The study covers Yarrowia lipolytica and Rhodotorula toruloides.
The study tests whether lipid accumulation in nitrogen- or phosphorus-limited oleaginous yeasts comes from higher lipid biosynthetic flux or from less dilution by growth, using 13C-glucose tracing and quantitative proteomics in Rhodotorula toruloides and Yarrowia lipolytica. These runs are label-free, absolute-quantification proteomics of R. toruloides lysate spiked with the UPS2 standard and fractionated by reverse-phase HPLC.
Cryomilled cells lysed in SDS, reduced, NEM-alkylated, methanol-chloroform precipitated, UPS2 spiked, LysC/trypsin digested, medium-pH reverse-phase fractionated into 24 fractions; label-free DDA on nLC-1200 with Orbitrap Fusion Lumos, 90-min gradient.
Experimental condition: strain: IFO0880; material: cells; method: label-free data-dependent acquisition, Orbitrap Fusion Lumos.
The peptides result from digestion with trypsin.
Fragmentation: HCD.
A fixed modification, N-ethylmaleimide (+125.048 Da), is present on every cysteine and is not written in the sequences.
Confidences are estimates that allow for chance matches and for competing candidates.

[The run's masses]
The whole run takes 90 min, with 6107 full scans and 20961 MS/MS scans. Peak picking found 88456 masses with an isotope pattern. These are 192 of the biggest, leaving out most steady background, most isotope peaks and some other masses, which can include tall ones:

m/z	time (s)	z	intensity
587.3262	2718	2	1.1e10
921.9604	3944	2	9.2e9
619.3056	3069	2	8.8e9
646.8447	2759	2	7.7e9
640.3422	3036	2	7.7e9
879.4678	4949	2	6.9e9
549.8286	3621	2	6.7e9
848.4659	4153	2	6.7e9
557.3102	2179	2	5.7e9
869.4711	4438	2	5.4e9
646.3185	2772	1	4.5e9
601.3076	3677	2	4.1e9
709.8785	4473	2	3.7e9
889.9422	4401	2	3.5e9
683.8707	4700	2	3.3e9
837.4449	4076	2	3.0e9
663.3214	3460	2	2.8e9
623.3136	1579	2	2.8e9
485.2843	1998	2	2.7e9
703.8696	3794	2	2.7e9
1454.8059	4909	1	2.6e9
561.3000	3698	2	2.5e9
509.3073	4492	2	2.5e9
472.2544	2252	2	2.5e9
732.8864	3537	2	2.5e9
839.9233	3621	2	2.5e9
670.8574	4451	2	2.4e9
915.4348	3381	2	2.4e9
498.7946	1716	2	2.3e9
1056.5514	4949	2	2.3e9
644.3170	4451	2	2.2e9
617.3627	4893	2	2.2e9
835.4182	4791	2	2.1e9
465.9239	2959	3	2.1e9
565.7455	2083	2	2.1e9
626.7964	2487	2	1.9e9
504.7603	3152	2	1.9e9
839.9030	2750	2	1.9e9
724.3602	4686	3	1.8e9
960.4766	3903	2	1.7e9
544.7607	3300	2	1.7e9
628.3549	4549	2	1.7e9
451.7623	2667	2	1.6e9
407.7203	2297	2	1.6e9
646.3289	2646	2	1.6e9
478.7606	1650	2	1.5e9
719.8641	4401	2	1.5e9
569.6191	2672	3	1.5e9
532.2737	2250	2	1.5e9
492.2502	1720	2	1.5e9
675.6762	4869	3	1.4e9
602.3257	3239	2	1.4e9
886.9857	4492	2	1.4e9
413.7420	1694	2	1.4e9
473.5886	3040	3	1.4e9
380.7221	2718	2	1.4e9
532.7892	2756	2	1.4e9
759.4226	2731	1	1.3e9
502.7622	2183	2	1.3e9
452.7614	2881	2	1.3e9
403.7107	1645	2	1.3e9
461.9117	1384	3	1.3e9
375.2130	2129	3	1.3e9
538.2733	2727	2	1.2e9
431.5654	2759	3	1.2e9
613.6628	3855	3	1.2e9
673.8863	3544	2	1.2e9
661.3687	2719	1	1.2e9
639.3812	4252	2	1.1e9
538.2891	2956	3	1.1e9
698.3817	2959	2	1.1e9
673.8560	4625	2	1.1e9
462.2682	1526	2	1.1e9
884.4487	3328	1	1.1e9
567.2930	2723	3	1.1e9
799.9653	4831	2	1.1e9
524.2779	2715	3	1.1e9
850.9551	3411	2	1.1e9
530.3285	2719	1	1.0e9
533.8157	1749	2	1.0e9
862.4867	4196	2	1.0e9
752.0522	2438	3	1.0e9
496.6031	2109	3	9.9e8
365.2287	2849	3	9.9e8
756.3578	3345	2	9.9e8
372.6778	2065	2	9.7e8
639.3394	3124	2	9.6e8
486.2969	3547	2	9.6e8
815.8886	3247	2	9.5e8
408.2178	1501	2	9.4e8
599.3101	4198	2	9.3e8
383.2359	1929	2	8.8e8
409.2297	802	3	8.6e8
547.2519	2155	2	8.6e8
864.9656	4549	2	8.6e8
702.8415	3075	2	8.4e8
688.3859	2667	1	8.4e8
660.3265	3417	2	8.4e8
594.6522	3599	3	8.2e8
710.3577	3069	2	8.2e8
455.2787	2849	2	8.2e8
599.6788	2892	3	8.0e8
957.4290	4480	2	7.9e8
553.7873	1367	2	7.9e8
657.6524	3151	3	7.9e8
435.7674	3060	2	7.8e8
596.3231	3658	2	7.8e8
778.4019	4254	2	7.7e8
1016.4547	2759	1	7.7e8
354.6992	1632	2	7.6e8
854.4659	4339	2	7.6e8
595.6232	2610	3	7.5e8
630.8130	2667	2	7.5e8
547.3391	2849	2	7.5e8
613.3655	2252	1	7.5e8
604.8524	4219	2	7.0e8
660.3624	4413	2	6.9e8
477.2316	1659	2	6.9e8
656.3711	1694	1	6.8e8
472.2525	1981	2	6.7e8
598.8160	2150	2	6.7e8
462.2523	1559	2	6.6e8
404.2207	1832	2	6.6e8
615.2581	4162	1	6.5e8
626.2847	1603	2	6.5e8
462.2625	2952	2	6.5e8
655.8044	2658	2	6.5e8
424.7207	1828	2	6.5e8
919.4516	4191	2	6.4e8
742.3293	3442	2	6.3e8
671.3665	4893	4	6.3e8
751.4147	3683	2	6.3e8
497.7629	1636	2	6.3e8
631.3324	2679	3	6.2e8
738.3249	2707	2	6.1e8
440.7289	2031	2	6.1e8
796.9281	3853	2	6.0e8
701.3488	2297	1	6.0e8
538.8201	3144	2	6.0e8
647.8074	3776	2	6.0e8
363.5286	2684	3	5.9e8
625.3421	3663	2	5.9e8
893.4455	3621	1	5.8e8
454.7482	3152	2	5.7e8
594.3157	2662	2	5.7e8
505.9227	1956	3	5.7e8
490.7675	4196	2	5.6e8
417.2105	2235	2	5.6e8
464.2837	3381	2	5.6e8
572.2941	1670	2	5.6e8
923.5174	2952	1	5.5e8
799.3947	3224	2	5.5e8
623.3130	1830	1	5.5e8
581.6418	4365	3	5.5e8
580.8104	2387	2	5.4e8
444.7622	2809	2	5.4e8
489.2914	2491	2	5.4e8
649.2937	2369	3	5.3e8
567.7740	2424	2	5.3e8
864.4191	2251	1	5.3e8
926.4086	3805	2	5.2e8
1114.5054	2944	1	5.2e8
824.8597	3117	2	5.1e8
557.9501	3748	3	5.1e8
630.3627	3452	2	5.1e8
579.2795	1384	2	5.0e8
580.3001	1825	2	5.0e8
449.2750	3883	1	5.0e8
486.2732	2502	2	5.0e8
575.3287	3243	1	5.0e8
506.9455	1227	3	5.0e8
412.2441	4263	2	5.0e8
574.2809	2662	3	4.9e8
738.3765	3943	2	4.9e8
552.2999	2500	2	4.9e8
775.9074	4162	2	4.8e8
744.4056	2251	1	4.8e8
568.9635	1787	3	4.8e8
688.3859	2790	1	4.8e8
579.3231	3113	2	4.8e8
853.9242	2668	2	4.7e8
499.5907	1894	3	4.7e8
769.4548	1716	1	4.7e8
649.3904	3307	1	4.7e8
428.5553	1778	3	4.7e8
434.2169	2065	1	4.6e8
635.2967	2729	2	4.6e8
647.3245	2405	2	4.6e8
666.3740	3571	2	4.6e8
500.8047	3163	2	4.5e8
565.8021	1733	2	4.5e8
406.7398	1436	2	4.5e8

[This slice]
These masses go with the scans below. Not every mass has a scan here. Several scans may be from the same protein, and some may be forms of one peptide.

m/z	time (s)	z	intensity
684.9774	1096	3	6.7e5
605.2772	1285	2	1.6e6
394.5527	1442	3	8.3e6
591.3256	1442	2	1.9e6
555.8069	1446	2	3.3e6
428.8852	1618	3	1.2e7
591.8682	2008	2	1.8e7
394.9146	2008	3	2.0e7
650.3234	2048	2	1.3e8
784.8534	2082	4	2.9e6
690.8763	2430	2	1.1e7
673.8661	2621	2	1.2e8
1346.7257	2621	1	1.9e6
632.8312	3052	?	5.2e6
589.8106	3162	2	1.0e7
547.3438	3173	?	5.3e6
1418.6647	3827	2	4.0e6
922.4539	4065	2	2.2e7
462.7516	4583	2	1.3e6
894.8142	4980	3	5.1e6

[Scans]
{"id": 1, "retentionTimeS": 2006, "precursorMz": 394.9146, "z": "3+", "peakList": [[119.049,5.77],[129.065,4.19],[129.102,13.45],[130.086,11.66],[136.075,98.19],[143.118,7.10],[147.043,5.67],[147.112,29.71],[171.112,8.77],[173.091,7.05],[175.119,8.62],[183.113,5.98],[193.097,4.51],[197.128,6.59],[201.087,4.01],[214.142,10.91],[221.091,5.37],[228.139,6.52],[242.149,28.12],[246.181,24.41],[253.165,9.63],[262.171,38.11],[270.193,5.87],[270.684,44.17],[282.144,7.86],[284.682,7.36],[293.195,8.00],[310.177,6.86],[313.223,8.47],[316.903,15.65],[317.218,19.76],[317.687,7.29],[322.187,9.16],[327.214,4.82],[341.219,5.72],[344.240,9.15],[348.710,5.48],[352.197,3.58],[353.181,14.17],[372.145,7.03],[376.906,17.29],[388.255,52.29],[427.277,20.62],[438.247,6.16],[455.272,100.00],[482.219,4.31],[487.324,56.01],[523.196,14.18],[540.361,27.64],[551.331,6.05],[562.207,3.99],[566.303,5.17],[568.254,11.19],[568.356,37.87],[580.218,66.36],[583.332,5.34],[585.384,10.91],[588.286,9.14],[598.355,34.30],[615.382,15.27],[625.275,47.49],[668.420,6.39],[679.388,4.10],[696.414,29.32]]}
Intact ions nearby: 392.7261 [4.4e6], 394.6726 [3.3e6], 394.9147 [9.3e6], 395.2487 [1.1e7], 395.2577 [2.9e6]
Ions assigned: {"147.112": "y1 +K", "246.181": "y2 +V", "317.218": "y3 +A", "388.255": "y4 +A", "487.324": "y5 +V", "615.382": "y6 +Q", "270.193": "b2 +LR", "327.214": "b3 +G", "455.272": "b4 +Q", "228.139": "b4^2+", "568.356": "b5 +L", "284.682": "b5^2+", "696.414": "b6 +Q", "348.710": "b6^2+", "129.102": "y1-18", "130.086": "y1-17", "598.355": "y6-17", "253.165": "b2-17", "438.247": "b4-17", "551.331": "b5-17", "679.388": "b6-17", "427.277": "a4", "540.361": "a5", "668.420": "a6", "143.118": "internal VA-28", "171.112": "internal VA", "242.149": "internal QL", "341.219": "internal LQV"}
Sequence: LRGQLQVAAVK
Match probability: 99%
Also possible: none
From: Chaperonin Cpn60/TCP-1 family (Rt10032_c09g3868, A0A511KHJ6)

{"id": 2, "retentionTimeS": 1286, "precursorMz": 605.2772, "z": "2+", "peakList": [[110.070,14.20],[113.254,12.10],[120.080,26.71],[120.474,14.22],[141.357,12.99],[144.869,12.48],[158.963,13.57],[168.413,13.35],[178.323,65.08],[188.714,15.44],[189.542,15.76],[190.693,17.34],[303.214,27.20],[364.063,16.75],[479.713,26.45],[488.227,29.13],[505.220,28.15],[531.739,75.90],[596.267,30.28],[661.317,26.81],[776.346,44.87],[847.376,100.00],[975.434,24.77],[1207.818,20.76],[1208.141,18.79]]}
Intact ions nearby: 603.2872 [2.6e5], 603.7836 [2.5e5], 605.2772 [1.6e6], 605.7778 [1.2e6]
Ions assigned: {"303.214": "y2 +RK", "661.317": "y5 +NED", "776.346": "y6 +D", "847.376": "y7 +A", "975.434": "y8 +Q", "488.227": "y8^2+", "531.739": "y9^2+ +S", "479.713": "y8-17^2+", "596.267": "precursor-18^2+", "120.080": "imm(F)"}
Sequence: FSQADNEDRK
Match probability: 99%
Also possible: none
From: Vta1 like-domain containing protein (AAT19DRAFT_14056, A0A2T0AAI8)

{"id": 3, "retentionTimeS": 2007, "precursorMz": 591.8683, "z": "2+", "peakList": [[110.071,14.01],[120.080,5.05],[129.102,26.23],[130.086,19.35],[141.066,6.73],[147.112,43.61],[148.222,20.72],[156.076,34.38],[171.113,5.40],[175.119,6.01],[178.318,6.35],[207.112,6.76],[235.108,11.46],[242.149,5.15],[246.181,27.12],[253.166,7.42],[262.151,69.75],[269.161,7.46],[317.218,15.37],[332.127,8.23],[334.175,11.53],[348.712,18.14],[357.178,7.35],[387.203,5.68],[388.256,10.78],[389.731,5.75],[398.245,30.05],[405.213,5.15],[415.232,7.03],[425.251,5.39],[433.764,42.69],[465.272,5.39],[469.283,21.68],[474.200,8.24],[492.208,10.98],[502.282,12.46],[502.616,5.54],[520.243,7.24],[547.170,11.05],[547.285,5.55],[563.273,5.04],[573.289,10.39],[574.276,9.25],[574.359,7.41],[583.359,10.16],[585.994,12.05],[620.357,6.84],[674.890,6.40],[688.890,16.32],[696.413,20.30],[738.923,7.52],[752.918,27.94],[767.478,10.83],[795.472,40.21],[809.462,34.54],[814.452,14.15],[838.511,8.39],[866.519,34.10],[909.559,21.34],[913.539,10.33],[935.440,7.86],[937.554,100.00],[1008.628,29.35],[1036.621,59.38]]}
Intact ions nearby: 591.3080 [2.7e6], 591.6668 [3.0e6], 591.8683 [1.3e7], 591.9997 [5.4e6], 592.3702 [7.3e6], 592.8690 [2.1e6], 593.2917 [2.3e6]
The same neutral mass as scan 1, in a different charge state and at about the same time. The peaks in common include that scan's b6, b6^2+, y1, y2, y3 and y4.
Ions assigned: {"147.112": "y1 +K", "246.181": "y2 +V", "317.218": "y3 +A", "388.256": "y4 +A", "913.539": "y9", "696.413": "b6", "348.712": "b6^2+", "398.245": "b7^2+ +V", "866.519": "b8 +A", "433.764": "b8^2+", "937.554": "b9 +A", "469.283": "b9^2+", "1036.621": "b10 +V", "129.102": "y1-18", "130.086": "y1-17", "253.166": "b2-17", "389.731": "b7-17^2+", "425.251": "b8-17^2+", "909.559": "a9", "1008.628": "a10", "583.359": "precursor-17^2+", "171.113": "internal VA", "242.149": "internal QL"}
Sequence: LRGQLQVAAVK
Match probability: 99%
Also possible: none
From: Chaperonin Cpn60/TCP-1 family (Rt10032_c09g3868, A0A511KHJ6)

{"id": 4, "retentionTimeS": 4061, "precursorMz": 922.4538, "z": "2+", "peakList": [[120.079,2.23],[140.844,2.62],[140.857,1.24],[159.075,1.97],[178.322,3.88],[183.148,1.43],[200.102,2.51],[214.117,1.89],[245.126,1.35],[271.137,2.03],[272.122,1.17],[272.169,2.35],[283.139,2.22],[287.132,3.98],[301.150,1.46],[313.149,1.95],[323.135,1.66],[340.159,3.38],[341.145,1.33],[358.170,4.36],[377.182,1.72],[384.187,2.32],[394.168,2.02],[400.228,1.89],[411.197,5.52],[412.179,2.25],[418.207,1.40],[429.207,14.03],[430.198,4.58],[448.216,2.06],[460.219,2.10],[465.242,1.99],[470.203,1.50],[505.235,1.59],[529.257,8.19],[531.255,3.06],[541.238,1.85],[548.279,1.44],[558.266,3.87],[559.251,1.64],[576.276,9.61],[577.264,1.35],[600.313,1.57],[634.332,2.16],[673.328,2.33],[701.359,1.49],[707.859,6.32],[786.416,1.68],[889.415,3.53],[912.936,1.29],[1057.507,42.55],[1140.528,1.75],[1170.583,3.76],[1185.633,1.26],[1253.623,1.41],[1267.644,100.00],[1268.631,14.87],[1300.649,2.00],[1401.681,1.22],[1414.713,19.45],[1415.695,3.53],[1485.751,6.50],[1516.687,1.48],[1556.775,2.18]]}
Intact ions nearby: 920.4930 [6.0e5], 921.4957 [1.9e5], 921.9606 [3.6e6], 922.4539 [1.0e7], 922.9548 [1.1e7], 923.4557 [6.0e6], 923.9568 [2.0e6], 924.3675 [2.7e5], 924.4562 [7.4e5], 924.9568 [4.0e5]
Ions assigned: {"272.169": "y2 +PR", "400.228": "y3 +Q", "600.313": "y5 +AE", "701.359": "y6 +T", "889.415": "y8 +GM", "1057.507": "y10 +PA", "529.257": "y10^2+", "1170.583": "y11 +I", "1267.644": "y12 +P", "634.332": "y12^2+", "1414.713": "y13 +F", "707.859": "y13^2+", "1485.751": "y14 +A", "1556.775": "y15 +A", "159.075": "b2 +SA", "287.132": "b3 +Q", "358.170": "b4 +A", "429.207": "b5 +A", "576.276": "b6 +F", "673.328": "b7 +P", "786.416": "b8 +I", "340.159": "b4-18", "341.145": "b4-17", "411.197": "b5-18", "412.179": "b5-17", "558.266": "b6-18", "559.251": "b6-17", "548.279": "a6", "200.102": "internal AQ", "245.126": "internal FP", "271.137": "internal AQA", "418.207": "internal QAAF", "120.079": "imm(F)"}
Sequence: SAQAAFPIPAGMTAEQPR via the M+1 peak
Match probability: 90%
Also possible: none
From: BY PROTMAP: gi|472587440|gb|EMS24939.1| 60S ribosomal protein l13 [Rhodosporidium toruloides NP11] (FGENESH: predicted gene_2.717, A0A0K3CAL3)

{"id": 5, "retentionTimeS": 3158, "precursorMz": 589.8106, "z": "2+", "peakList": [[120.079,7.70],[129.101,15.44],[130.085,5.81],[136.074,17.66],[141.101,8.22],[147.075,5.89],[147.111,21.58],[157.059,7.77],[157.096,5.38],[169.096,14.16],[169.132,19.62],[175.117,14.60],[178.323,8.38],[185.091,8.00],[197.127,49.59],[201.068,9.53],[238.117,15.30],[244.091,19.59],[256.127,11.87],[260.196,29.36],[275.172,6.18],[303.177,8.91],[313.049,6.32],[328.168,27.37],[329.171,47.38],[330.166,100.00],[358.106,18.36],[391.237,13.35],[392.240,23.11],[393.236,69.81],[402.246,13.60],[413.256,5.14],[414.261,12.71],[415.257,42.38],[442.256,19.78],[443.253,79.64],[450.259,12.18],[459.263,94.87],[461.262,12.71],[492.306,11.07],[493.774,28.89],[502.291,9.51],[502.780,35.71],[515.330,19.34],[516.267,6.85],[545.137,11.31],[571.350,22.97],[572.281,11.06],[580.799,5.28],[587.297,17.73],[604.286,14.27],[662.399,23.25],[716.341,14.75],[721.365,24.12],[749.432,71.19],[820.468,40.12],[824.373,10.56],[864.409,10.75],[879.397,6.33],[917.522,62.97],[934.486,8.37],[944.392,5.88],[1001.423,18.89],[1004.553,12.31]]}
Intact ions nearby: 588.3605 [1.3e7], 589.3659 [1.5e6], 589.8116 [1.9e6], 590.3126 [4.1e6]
Ions assigned: no ion series assigned
Sequence: no peptide assigned

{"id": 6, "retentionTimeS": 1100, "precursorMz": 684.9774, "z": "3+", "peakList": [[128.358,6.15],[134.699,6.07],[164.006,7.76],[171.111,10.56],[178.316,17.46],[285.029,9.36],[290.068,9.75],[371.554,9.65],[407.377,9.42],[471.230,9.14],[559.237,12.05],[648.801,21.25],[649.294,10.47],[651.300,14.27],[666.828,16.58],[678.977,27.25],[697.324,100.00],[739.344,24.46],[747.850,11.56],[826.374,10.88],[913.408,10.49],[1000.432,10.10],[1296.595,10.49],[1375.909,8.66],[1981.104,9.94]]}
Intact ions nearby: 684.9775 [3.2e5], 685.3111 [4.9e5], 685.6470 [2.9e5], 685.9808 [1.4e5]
Ions assigned: {"739.344": "y7", "826.374": "y8 +S", "913.408": "y9 +S", "1000.432": "y10 +S", "1296.595": "y14", "648.801": "y14^2+", "697.324": "y15^2+ +P", "747.850": "y16^2+ +T", "559.237": "b6", "171.111": "a2", "678.977": "precursor-18^3+"}
Sequence: TPSSGETPPGAASSSPHEGGSR
Match probability: 90%
Also possible: none
From: BY PROTMAP: gi|472583313|gb|EMS20956.1| serine/threonine-protein kinase TTK/MPS1 [Rhodosporidium toruloides NP11] gi|647401718|emb|CDR48073.1| RHTO0S16e00672g1_1 [Rhodosporidium toruloides] (FGENESH: predicted gene_9.134, A0A0K3CJU9)

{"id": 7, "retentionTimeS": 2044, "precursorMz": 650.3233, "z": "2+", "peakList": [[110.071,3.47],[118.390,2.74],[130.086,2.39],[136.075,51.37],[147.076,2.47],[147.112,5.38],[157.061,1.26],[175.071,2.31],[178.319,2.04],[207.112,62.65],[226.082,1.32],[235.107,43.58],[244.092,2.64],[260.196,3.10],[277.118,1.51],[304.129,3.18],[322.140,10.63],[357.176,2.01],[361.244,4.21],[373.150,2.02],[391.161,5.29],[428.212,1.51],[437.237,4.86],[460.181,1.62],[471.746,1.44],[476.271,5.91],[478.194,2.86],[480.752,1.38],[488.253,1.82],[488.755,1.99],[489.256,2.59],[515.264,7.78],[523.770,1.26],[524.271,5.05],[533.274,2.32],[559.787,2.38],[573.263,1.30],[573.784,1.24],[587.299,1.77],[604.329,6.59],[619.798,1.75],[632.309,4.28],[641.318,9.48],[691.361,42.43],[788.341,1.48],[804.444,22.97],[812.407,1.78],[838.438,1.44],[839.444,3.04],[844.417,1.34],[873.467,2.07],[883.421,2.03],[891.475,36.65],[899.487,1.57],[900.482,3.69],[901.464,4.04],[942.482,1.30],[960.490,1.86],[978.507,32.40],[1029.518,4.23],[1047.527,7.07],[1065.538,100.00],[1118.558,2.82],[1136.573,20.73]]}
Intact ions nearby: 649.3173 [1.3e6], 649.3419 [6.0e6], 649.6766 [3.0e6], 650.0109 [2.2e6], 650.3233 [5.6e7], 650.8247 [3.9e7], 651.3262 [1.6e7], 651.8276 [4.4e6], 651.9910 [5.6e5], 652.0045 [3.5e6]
Ions assigned: no ion series assigned
Sequence: no confident match

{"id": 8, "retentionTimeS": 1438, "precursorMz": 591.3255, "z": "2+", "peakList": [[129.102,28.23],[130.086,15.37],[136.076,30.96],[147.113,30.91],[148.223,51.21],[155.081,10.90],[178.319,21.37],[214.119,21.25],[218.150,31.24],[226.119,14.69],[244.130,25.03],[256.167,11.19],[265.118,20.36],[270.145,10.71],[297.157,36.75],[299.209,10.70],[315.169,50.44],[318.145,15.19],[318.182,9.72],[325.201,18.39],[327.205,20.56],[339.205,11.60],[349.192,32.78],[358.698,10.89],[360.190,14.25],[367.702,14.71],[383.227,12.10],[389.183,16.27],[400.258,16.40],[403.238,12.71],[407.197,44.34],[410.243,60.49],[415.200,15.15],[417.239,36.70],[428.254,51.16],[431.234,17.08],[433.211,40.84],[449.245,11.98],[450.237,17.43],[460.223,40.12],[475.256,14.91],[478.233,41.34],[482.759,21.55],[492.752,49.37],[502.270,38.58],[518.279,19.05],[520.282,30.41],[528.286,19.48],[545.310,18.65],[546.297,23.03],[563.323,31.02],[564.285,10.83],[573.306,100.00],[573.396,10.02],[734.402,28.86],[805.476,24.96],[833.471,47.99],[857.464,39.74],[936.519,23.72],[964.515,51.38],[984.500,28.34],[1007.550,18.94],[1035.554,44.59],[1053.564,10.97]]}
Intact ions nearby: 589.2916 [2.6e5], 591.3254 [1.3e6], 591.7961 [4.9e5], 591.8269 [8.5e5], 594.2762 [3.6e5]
Ions assigned: {"147.113": "y1 +K", "218.150": "y2 +A", "349.192": "y3 +M", "857.464": "y8", "325.201": "b3 +APR", "734.402": "b7", "367.702": "b7^2+", "833.471": "b8 +V", "417.239": "b8^2+", "964.515": "b9 +M", "482.759": "b9^2+", "1035.554": "b10 +A", "518.279": "b10^2+", "129.102": "y1-18", "130.086": "y1-17", "431.234": "y4-17", "358.698": "b7-18^2+", "805.476": "a8", "936.519": "a9", "1007.550": "a10", "297.157": "internal SQV-18", "315.169": "internal SQV"}
Sequence: APRPPSQVMAK
Match probability: 98%
Also possible: none
From: FGENESH: predicted gene_2.590 protein (FGENESH: predicted gene_2.590, A0A0K3CAJ0)

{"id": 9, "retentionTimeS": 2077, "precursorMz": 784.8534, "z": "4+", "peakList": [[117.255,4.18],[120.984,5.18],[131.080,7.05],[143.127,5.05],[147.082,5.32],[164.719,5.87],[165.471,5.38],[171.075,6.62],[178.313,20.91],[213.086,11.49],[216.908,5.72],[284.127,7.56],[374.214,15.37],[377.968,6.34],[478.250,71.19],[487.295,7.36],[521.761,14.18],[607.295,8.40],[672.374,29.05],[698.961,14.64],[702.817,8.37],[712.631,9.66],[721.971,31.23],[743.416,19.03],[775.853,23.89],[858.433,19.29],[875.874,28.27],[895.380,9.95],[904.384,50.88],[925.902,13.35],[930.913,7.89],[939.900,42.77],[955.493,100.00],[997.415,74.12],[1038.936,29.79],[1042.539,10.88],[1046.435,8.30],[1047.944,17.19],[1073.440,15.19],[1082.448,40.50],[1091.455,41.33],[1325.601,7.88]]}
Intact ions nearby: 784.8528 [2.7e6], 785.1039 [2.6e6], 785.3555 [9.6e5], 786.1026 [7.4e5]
Ions assigned: {"374.214": "y4", "487.295": "y5 +L", "672.374": "y7 +GQ", "743.416": "y8 +A", "858.433": "y9 +D", "955.493": "y10 +P", "478.250": "y10^2+", "521.761": "y11^2+ +S", "702.817": "b14^2+", "875.874": "b18^2+", "904.384": "b19^2+ +G", "939.900": "b20^2+ +A", "997.415": "b21^2+ +D", "1047.944": "b22^2+ +T", "698.961": "b22^3+", "1091.455": "b23^2+ +S", "895.380": "b19-18^2+", "1038.936": "b22-18^2+", "1082.448": "b23-18^2+", "131.080": "a2", "213.086": "internal PD"}
Sequence: SAASTRPASSMGHYSGSDGADTSPDAGQLGAAR
Match probability: 90%
Also possible: none
From: BY PROTMAP: gi|472583313|gb|EMS20956.1| serine/threonine-protein kinase TTK/MPS1 [Rhodosporidium toruloides NP11] gi|647401718|emb|CDR48073.1| RHTO0S16e00672g1_1 [Rhodosporidium toruloides] (FGENESH: predicted gene_9.134, A0A0K3CJU9)

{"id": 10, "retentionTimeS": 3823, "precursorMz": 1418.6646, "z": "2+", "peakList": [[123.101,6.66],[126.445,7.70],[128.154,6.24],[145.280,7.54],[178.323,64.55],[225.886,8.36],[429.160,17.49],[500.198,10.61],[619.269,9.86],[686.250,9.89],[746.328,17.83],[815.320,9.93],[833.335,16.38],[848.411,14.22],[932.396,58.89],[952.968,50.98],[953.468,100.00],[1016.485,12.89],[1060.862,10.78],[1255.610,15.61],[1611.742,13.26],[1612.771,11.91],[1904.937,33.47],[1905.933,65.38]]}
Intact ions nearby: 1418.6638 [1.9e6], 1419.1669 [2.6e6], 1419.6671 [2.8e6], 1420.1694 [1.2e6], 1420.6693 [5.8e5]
Ions assigned: {"848.411": "y8", "1016.485": "y10 +PA", "1255.610": "y13 +APA", "1611.742": "y17", "1904.937": "y20 +PPV", "952.968": "y20^2+", "500.198": "b5", "686.250": "b7 +DA", "833.335": "b8 +F", "932.396": "b9 +V", "815.320": "b8-18", "429.160": "internal PSED", "953.468": "y20^2+ M+1", "1905.933": "y20 M+1"}
Sequence: GEPSEDAFVPPVSPGDAPAPAPSTAESTR
Match probability: 90%
Also possible: none
From: FGENESH: predicted gene_2.590 protein (FGENESH: predicted gene_2.590, A0A0K3CAJ0)

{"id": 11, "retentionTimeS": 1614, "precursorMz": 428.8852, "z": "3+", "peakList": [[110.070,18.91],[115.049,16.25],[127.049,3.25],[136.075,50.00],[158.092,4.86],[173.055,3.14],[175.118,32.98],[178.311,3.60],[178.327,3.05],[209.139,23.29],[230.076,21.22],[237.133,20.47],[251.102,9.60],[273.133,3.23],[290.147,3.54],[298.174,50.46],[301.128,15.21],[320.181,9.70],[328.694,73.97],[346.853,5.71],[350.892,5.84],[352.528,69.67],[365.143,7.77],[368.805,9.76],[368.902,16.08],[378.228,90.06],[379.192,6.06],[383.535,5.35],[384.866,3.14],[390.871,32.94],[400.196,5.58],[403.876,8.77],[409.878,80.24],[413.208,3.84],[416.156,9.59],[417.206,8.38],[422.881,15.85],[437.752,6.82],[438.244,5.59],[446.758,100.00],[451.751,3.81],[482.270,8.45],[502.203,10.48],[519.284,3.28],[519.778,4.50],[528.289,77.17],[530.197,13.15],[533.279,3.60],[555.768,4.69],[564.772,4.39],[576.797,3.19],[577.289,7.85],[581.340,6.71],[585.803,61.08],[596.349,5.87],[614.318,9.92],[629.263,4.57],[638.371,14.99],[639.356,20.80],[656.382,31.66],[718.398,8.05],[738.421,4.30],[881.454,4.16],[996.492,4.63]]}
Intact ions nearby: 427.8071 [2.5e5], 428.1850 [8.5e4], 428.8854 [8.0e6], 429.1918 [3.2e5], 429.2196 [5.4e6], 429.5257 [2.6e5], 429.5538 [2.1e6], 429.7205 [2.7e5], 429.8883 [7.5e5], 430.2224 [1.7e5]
Ions assigned: {"175.118": "y1 +R", "290.147": "y2 +D", "656.382": "y5 +PLR", "328.694": "y5^2+", "378.228": "y6^2+ +V", "446.758": "y7^2+ +H", "528.289": "y8^2+ +Y", "352.528": "y8^3+", "585.803": "y9^2+ +D", "390.871": "y9^3+", "614.318": "y10^2+ +G", "409.878": "y10^3+", "115.049": "b2 +GG", "230.076": "b3 +D", "530.197": "b5 +YH", "629.263": "b6 +V", "555.768": "b10^2+", "158.092": "y1-17", "638.371": "y5-18", "639.356": "y5-17", "320.181": "y5-17^2+", "738.421": "y6-17", "437.752": "y7-18^2+", "438.244": "y7-17^2+", "519.284": "y8-18^2+", "519.778": "y8-17^2+", "576.797": "y9-18^2+", "577.289": "y9-17^2+", "502.203": "a5", "422.881": "precursor-18^3+", "173.055": "internal GD", "209.139": "internal HV-28", "237.133": "internal HV", "273.133": "internal YH-28", "301.128": "internal YH", "400.196": "internal YHV", "416.156": "internal DYH", "482.270": "internal PLRD", "110.070": "imm(H)", "136.075": "imm(Y)"}
Sequence: GGDYHVPLRDR
Match probability: 99%
Also possible: none
From: BY PROTMAP: gi|472583313|gb|EMS20956.1| serine/threonine-protein kinase TTK/MPS1 [Rhodosporidium toruloides NP11] gi|647401718|emb|CDR48073.1| RHTO0S16e00672g1_1 [Rhodosporidium toruloides] (FGENESH: predicted gene_9.134, A0A0K3CJU9)

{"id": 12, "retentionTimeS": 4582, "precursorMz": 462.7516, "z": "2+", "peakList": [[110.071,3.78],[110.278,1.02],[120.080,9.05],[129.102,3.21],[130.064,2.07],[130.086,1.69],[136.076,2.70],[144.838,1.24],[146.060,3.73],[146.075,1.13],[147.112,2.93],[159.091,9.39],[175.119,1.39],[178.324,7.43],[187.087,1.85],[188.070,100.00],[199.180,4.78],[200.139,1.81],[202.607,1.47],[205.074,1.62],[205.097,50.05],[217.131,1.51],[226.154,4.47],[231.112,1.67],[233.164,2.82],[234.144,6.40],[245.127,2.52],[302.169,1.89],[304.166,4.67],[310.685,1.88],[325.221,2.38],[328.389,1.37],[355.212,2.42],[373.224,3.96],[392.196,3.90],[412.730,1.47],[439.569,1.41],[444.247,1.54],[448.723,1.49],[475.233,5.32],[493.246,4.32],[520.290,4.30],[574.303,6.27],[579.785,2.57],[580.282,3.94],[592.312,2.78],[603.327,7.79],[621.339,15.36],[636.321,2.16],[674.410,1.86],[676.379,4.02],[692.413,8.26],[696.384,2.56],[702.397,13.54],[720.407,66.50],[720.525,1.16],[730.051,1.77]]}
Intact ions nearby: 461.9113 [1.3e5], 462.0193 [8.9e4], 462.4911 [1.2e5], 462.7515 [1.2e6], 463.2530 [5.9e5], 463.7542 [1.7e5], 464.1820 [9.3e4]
Ions assigned: {"205.097": "y1 +W", "304.166": "y2 +V", "226.154": "b2 +KP", "373.224": "b3 +F", "520.290": "b4 +F", "621.339": "b5 +T", "720.407": "b6 +V", "187.087": "y1-18", "355.212": "b3-18", "603.327": "b5-18", "302.169": "b5-18^2+", "702.397": "b6-18", "692.413": "a6", "245.127": "internal PF", "392.196": "internal PFF", "493.246": "internal PFFT", "592.312": "internal PFFTV", "120.080": "imm(F)", "159.091": "imm(W)"}
Sequence: KPFFTVW
Match probability: 98%
Also possible: none
From: RHTO0S05e03488g1_1 (RHTO0S_05e03488g, A0A061AS80)

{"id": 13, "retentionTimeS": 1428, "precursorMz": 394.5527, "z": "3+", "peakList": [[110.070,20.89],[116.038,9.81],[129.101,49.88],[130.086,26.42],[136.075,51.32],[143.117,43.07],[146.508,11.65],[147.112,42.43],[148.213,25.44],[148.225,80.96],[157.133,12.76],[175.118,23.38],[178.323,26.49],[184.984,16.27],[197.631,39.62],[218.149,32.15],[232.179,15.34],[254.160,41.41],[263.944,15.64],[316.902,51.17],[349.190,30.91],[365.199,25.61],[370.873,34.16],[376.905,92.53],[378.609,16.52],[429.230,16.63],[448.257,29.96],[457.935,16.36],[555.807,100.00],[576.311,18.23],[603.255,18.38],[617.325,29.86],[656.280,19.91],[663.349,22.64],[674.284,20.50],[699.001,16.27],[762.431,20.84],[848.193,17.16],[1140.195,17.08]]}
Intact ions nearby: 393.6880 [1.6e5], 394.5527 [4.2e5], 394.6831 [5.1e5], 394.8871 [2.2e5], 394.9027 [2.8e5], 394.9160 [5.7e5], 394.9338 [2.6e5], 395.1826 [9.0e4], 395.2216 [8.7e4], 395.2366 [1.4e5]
The same neutral mass as scan 8, at another charge and at about the same time. The peaks in common include scan 8's y1, y2 and y3.
Ions assigned: {"147.112": "y1 +K", "218.149": "y2 +A", "349.190": "y3 +M", "448.257": "y4 +V", "576.311": "y5 +Q", "663.349": "y6 +S", "429.230": "y8^2+ +PP", "555.807": "y10^2+ +PR", "370.873": "y10^3+", "129.101": "y1-18", "130.086": "y1-17"}
Sequence: APRPPSQVMAK
Match probability: 99%
Also possible: none
From: FGENESH: predicted gene_2.590 protein (FGENESH: predicted gene_2.590, A0A0K3CAJ0)

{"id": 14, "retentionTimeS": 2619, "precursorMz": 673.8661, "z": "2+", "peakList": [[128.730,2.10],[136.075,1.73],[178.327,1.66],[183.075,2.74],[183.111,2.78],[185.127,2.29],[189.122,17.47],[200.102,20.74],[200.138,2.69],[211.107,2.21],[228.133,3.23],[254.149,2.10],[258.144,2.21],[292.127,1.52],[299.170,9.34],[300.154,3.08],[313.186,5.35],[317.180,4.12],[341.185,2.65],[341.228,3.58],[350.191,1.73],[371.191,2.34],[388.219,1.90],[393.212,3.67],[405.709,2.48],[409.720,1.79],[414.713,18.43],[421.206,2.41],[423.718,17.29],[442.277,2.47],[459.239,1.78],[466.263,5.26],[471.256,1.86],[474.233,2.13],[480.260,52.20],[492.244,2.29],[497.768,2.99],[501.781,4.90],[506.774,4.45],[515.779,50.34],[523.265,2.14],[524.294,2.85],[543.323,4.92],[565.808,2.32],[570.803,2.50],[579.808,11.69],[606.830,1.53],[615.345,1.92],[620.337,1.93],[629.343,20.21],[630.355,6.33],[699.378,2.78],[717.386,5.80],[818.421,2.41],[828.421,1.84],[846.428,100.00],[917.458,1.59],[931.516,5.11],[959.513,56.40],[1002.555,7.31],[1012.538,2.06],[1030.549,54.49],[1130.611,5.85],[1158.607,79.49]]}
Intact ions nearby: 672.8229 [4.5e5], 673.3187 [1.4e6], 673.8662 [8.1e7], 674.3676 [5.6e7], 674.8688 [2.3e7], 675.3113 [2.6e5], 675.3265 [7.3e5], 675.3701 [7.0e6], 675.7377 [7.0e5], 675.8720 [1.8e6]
Ions assigned: {"189.122": "y2 +VA", "317.180": "y3 +Q", "388.219": "y4 +A", "341.228": "b3 +RAI", "442.277": "b4 +T", "543.323": "b5 +T", "630.355": "b6 +S", "717.386": "b7 +S", "846.428": "b8 +E", "423.718": "b8^2+", "959.513": "b9 +I", "480.260": "b9^2+", "1030.549": "b10 +A", "515.779": "b10^2+", "1158.607": "b11 +Q", "579.808": "b11^2+", "629.343": "b12^2+ +V", "299.170": "y3-18", "300.154": "y3-17", "371.191": "y4-17", "699.378": "b7-18", "350.191": "b7-18^2+", "828.421": "b8-18", "414.713": "b8-18^2+", "471.256": "b9-18^2+", "1012.538": "b10-18", "506.774": "b10-18^2+", "570.803": "b11-18^2+", "620.337": "b12-18^2+", "931.516": "a9", "1002.555": "a10", "1130.611": "a11", "185.127": "internal AI", "200.102": "internal AQ", "200.138": "internal QV-28", "228.133": "internal QV", "313.186": "internal IAQ"}
Sequence: RAITTSSEIAQVA
Match probability: 99%
Also possible: none
From: Chaperonin Cpn60/TCP-1 family (Rt10032_c09g3868, A0A511KHJ6)

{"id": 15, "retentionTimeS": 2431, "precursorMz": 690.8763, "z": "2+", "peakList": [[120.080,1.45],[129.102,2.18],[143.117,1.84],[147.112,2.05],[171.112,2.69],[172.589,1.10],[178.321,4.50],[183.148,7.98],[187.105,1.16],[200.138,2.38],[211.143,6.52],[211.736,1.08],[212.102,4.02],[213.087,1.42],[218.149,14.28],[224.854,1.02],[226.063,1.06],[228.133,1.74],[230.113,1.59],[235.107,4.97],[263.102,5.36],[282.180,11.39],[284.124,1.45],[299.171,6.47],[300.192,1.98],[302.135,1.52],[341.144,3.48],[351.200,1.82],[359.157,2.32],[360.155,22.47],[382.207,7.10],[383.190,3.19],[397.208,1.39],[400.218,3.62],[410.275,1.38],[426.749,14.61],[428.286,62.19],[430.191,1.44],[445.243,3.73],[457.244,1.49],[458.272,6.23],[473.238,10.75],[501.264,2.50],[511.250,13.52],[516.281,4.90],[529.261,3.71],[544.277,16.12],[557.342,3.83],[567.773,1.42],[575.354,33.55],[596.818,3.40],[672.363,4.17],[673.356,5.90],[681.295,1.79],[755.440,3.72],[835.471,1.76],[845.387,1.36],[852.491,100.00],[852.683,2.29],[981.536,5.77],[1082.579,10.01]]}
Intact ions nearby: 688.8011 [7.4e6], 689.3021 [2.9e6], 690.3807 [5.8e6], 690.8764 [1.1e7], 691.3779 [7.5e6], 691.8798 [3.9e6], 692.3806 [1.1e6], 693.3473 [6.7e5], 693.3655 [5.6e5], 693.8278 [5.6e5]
Ions assigned: {"458.272": "y4", "557.342": "y5 +V", "755.440": "y7 +PT", "852.491": "y8 +P", "426.749": "y8^2+", "981.536": "y9 +E", "1082.579": "y10 +T", "171.112": "b2 +AV", "299.171": "b3 +Q", "400.218": "b4 +T", "529.261": "b5 +E", "835.471": "y8-17", "596.818": "y11-18^2+", "382.207": "b4-18", "383.190": "b4-17", "511.250": "b5-18", "143.117": "a2", "501.264": "a5", "187.105": "internal VS", "200.138": "internal VQ-28", "212.102": "internal QT-18", "228.133": "internal VQ", "230.113": "internal QT", "341.144": "internal QTE-18", "359.157": "internal QTE"}
Sequence: AVQTEPPTVPVSR
Match probability: 99%
Also possible: none
From: Methionine aminopeptidase 2 (RHTO0S_03e09868g, A0A061AMY3)

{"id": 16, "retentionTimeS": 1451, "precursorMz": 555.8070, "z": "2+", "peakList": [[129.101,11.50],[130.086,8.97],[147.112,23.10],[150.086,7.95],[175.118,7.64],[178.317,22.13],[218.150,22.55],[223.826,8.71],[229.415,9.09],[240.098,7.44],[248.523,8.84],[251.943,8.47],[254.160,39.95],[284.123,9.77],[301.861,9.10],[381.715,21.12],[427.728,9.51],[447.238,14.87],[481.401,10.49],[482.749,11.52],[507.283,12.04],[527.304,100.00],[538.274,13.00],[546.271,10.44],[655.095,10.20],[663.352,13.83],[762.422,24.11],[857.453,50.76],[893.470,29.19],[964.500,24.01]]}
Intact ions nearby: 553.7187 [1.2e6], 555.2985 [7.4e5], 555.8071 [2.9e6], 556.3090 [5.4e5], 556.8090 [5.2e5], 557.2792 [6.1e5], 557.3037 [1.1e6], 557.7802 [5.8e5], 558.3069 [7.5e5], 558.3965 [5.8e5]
Relative to scan 8, this peptide measures about 71.04 Da lighter. Recurring here: that scan's y1, y2 and y8. Shifted by that mass, divided by the ion's charge: that scan's b3 to 254.160 (b2 here), b7 to 663.352 (b6 here), b8 to 762.422 (b7 here), b8^2+ to 381.715 (b7^2+ here), b9 to 893.470 (b8 here).
Ions assigned: {"147.112": "y1 +K", "218.150": "y2 +A", "857.453": "y8", "507.283": "y9^2+ +R", "254.160": "b2 +PR", "663.352": "b6", "762.422": "b7 +V", "381.715": "b7^2+", "893.470": "b8 +M", "447.238": "b8^2+", "964.500": "b9 +A", "482.749": "b9^2+", "129.101": "y1-18", "130.086": "y1-17"}
Sequence: PRPPSQVMAK
Match probability: 99%
Also possible: none
From: FGENESH: predicted gene_2.590 protein (FGENESH: predicted gene_2.590, A0A0K3CAJ0)

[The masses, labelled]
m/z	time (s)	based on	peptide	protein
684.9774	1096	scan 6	TPSSGETPPGAASSSPHEGGSR	BY PROTMAP: gi|472583313|gb|EMS20956.1| serine/threonine-protein kinase TTK/MPS1 [Rhodosporidium toruloides NP11] gi|647401718|emb|CDR48073.1| RHTO0S16e00672g1_1 [Rhodosporidium toruloides] (A0A0K3CJU9)
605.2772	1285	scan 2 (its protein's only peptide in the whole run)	FSQADNEDRK	Vta1 like-domain containing protein (A0A2T0AAI8) (rests on one peptide)
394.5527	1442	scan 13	APRPPSQVMAK	FGENESH: predicted gene_2.590 protein (A0A0K3CAJ0)
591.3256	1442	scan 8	APRPPSQVMAK	FGENESH: predicted gene_2.590 protein (A0A0K3CAJ0)
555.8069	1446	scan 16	PRPPSQVMAK	FGENESH: predicted gene_2.590 protein (A0A0K3CAJ0)
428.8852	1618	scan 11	GGDYHVPLRDR	BY PROTMAP: gi|472583313|gb|EMS20956.1| serine/threonine-protein kinase TTK/MPS1 [Rhodosporidium toruloides NP11] gi|647401718|emb|CDR48073.1| RHTO0S16e00672g1_1 [Rhodosporidium toruloides] (A0A0K3CJU9)
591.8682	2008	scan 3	LRGQLQVAAVK	Chaperonin Cpn60/TCP-1 family (A0A511KHJ6)
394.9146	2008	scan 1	LRGQLQVAAVK	Chaperonin Cpn60/TCP-1 family (A0A511KHJ6)
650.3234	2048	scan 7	unlabelled	-
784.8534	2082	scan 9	SAASTRPASSMGHYSGSDGADTSPDAGQLGAAR	BY PROTMAP: gi|472583313|gb|EMS20956.1| serine/threonine-protein kinase TTK/MPS1 [Rhodosporidium toruloides NP11] gi|647401718|emb|CDR48073.1| RHTO0S16e00672g1_1 [Rhodosporidium toruloides] (A0A0K3CJU9)
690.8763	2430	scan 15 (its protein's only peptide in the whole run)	AVQTEPPTVPVSR	Methionine aminopeptidase 2 (A0A061AMY3) (rests on one peptide)
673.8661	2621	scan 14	RAITTSSEIAQVA	Chaperonin Cpn60/TCP-1 family (A0A511KHJ6)
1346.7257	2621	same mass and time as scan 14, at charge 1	RAITTSSEIAQVA	Chaperonin Cpn60/TCP-1 family (A0A511KHJ6)
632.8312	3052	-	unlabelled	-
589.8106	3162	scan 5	unlabelled	-
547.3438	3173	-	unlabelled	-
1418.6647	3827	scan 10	GEPSEDAFVPPVSPGDAPAPAPSTAESTR	FGENESH: predicted gene_2.590 protein (A0A0K3CAJ0)
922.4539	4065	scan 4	SAQAAFPIPAGMTAEQPR via the M+1 peak	BY PROTMAP: gi|472587440|gb|EMS24939.1| 60S ribosomal protein l13 [Rhodosporidium toruloides NP11] (A0A0K3CAL3)
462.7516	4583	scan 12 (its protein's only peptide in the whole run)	KPFFTVW	RHTO0S05e03488g1_1 (A0A061AS80) (rests on one peptide)
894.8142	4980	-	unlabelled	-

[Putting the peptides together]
- Scans 1, 3 and 14: 2 peptides of Chaperonin Cpn60/TCP-1 family (Rt10032_c09g3868, A0A511KHJ6). These scans cover residues 190-202 and 321-331 of its 607 residues.
- Scans 6, 9 and 11: 3 peptides of BY PROTMAP: gi|472583313|gb|EMS20956.1| serine/threonine-protein kinase TTK/MPS1 [Rhodosporidium toruloides NP11] gi|647401718|emb|CDR48073.1| RHTO0S16e00672g1_1 [Rhodosporidium toruloides] (FGENESH: predicted gene_9.134, A0A0K3CJU9). These scans cover residues 26-47, 423-455 and 808-818 of its 1235 residues.
- Scans 8, 10, 13 and 16: 3 peptides of FGENESH: predicted gene_2.590 protein (FGENESH: predicted gene_2.590, A0A0K3CAJ0). These scans cover residues 841-869 and 902-912 of its 943 residues.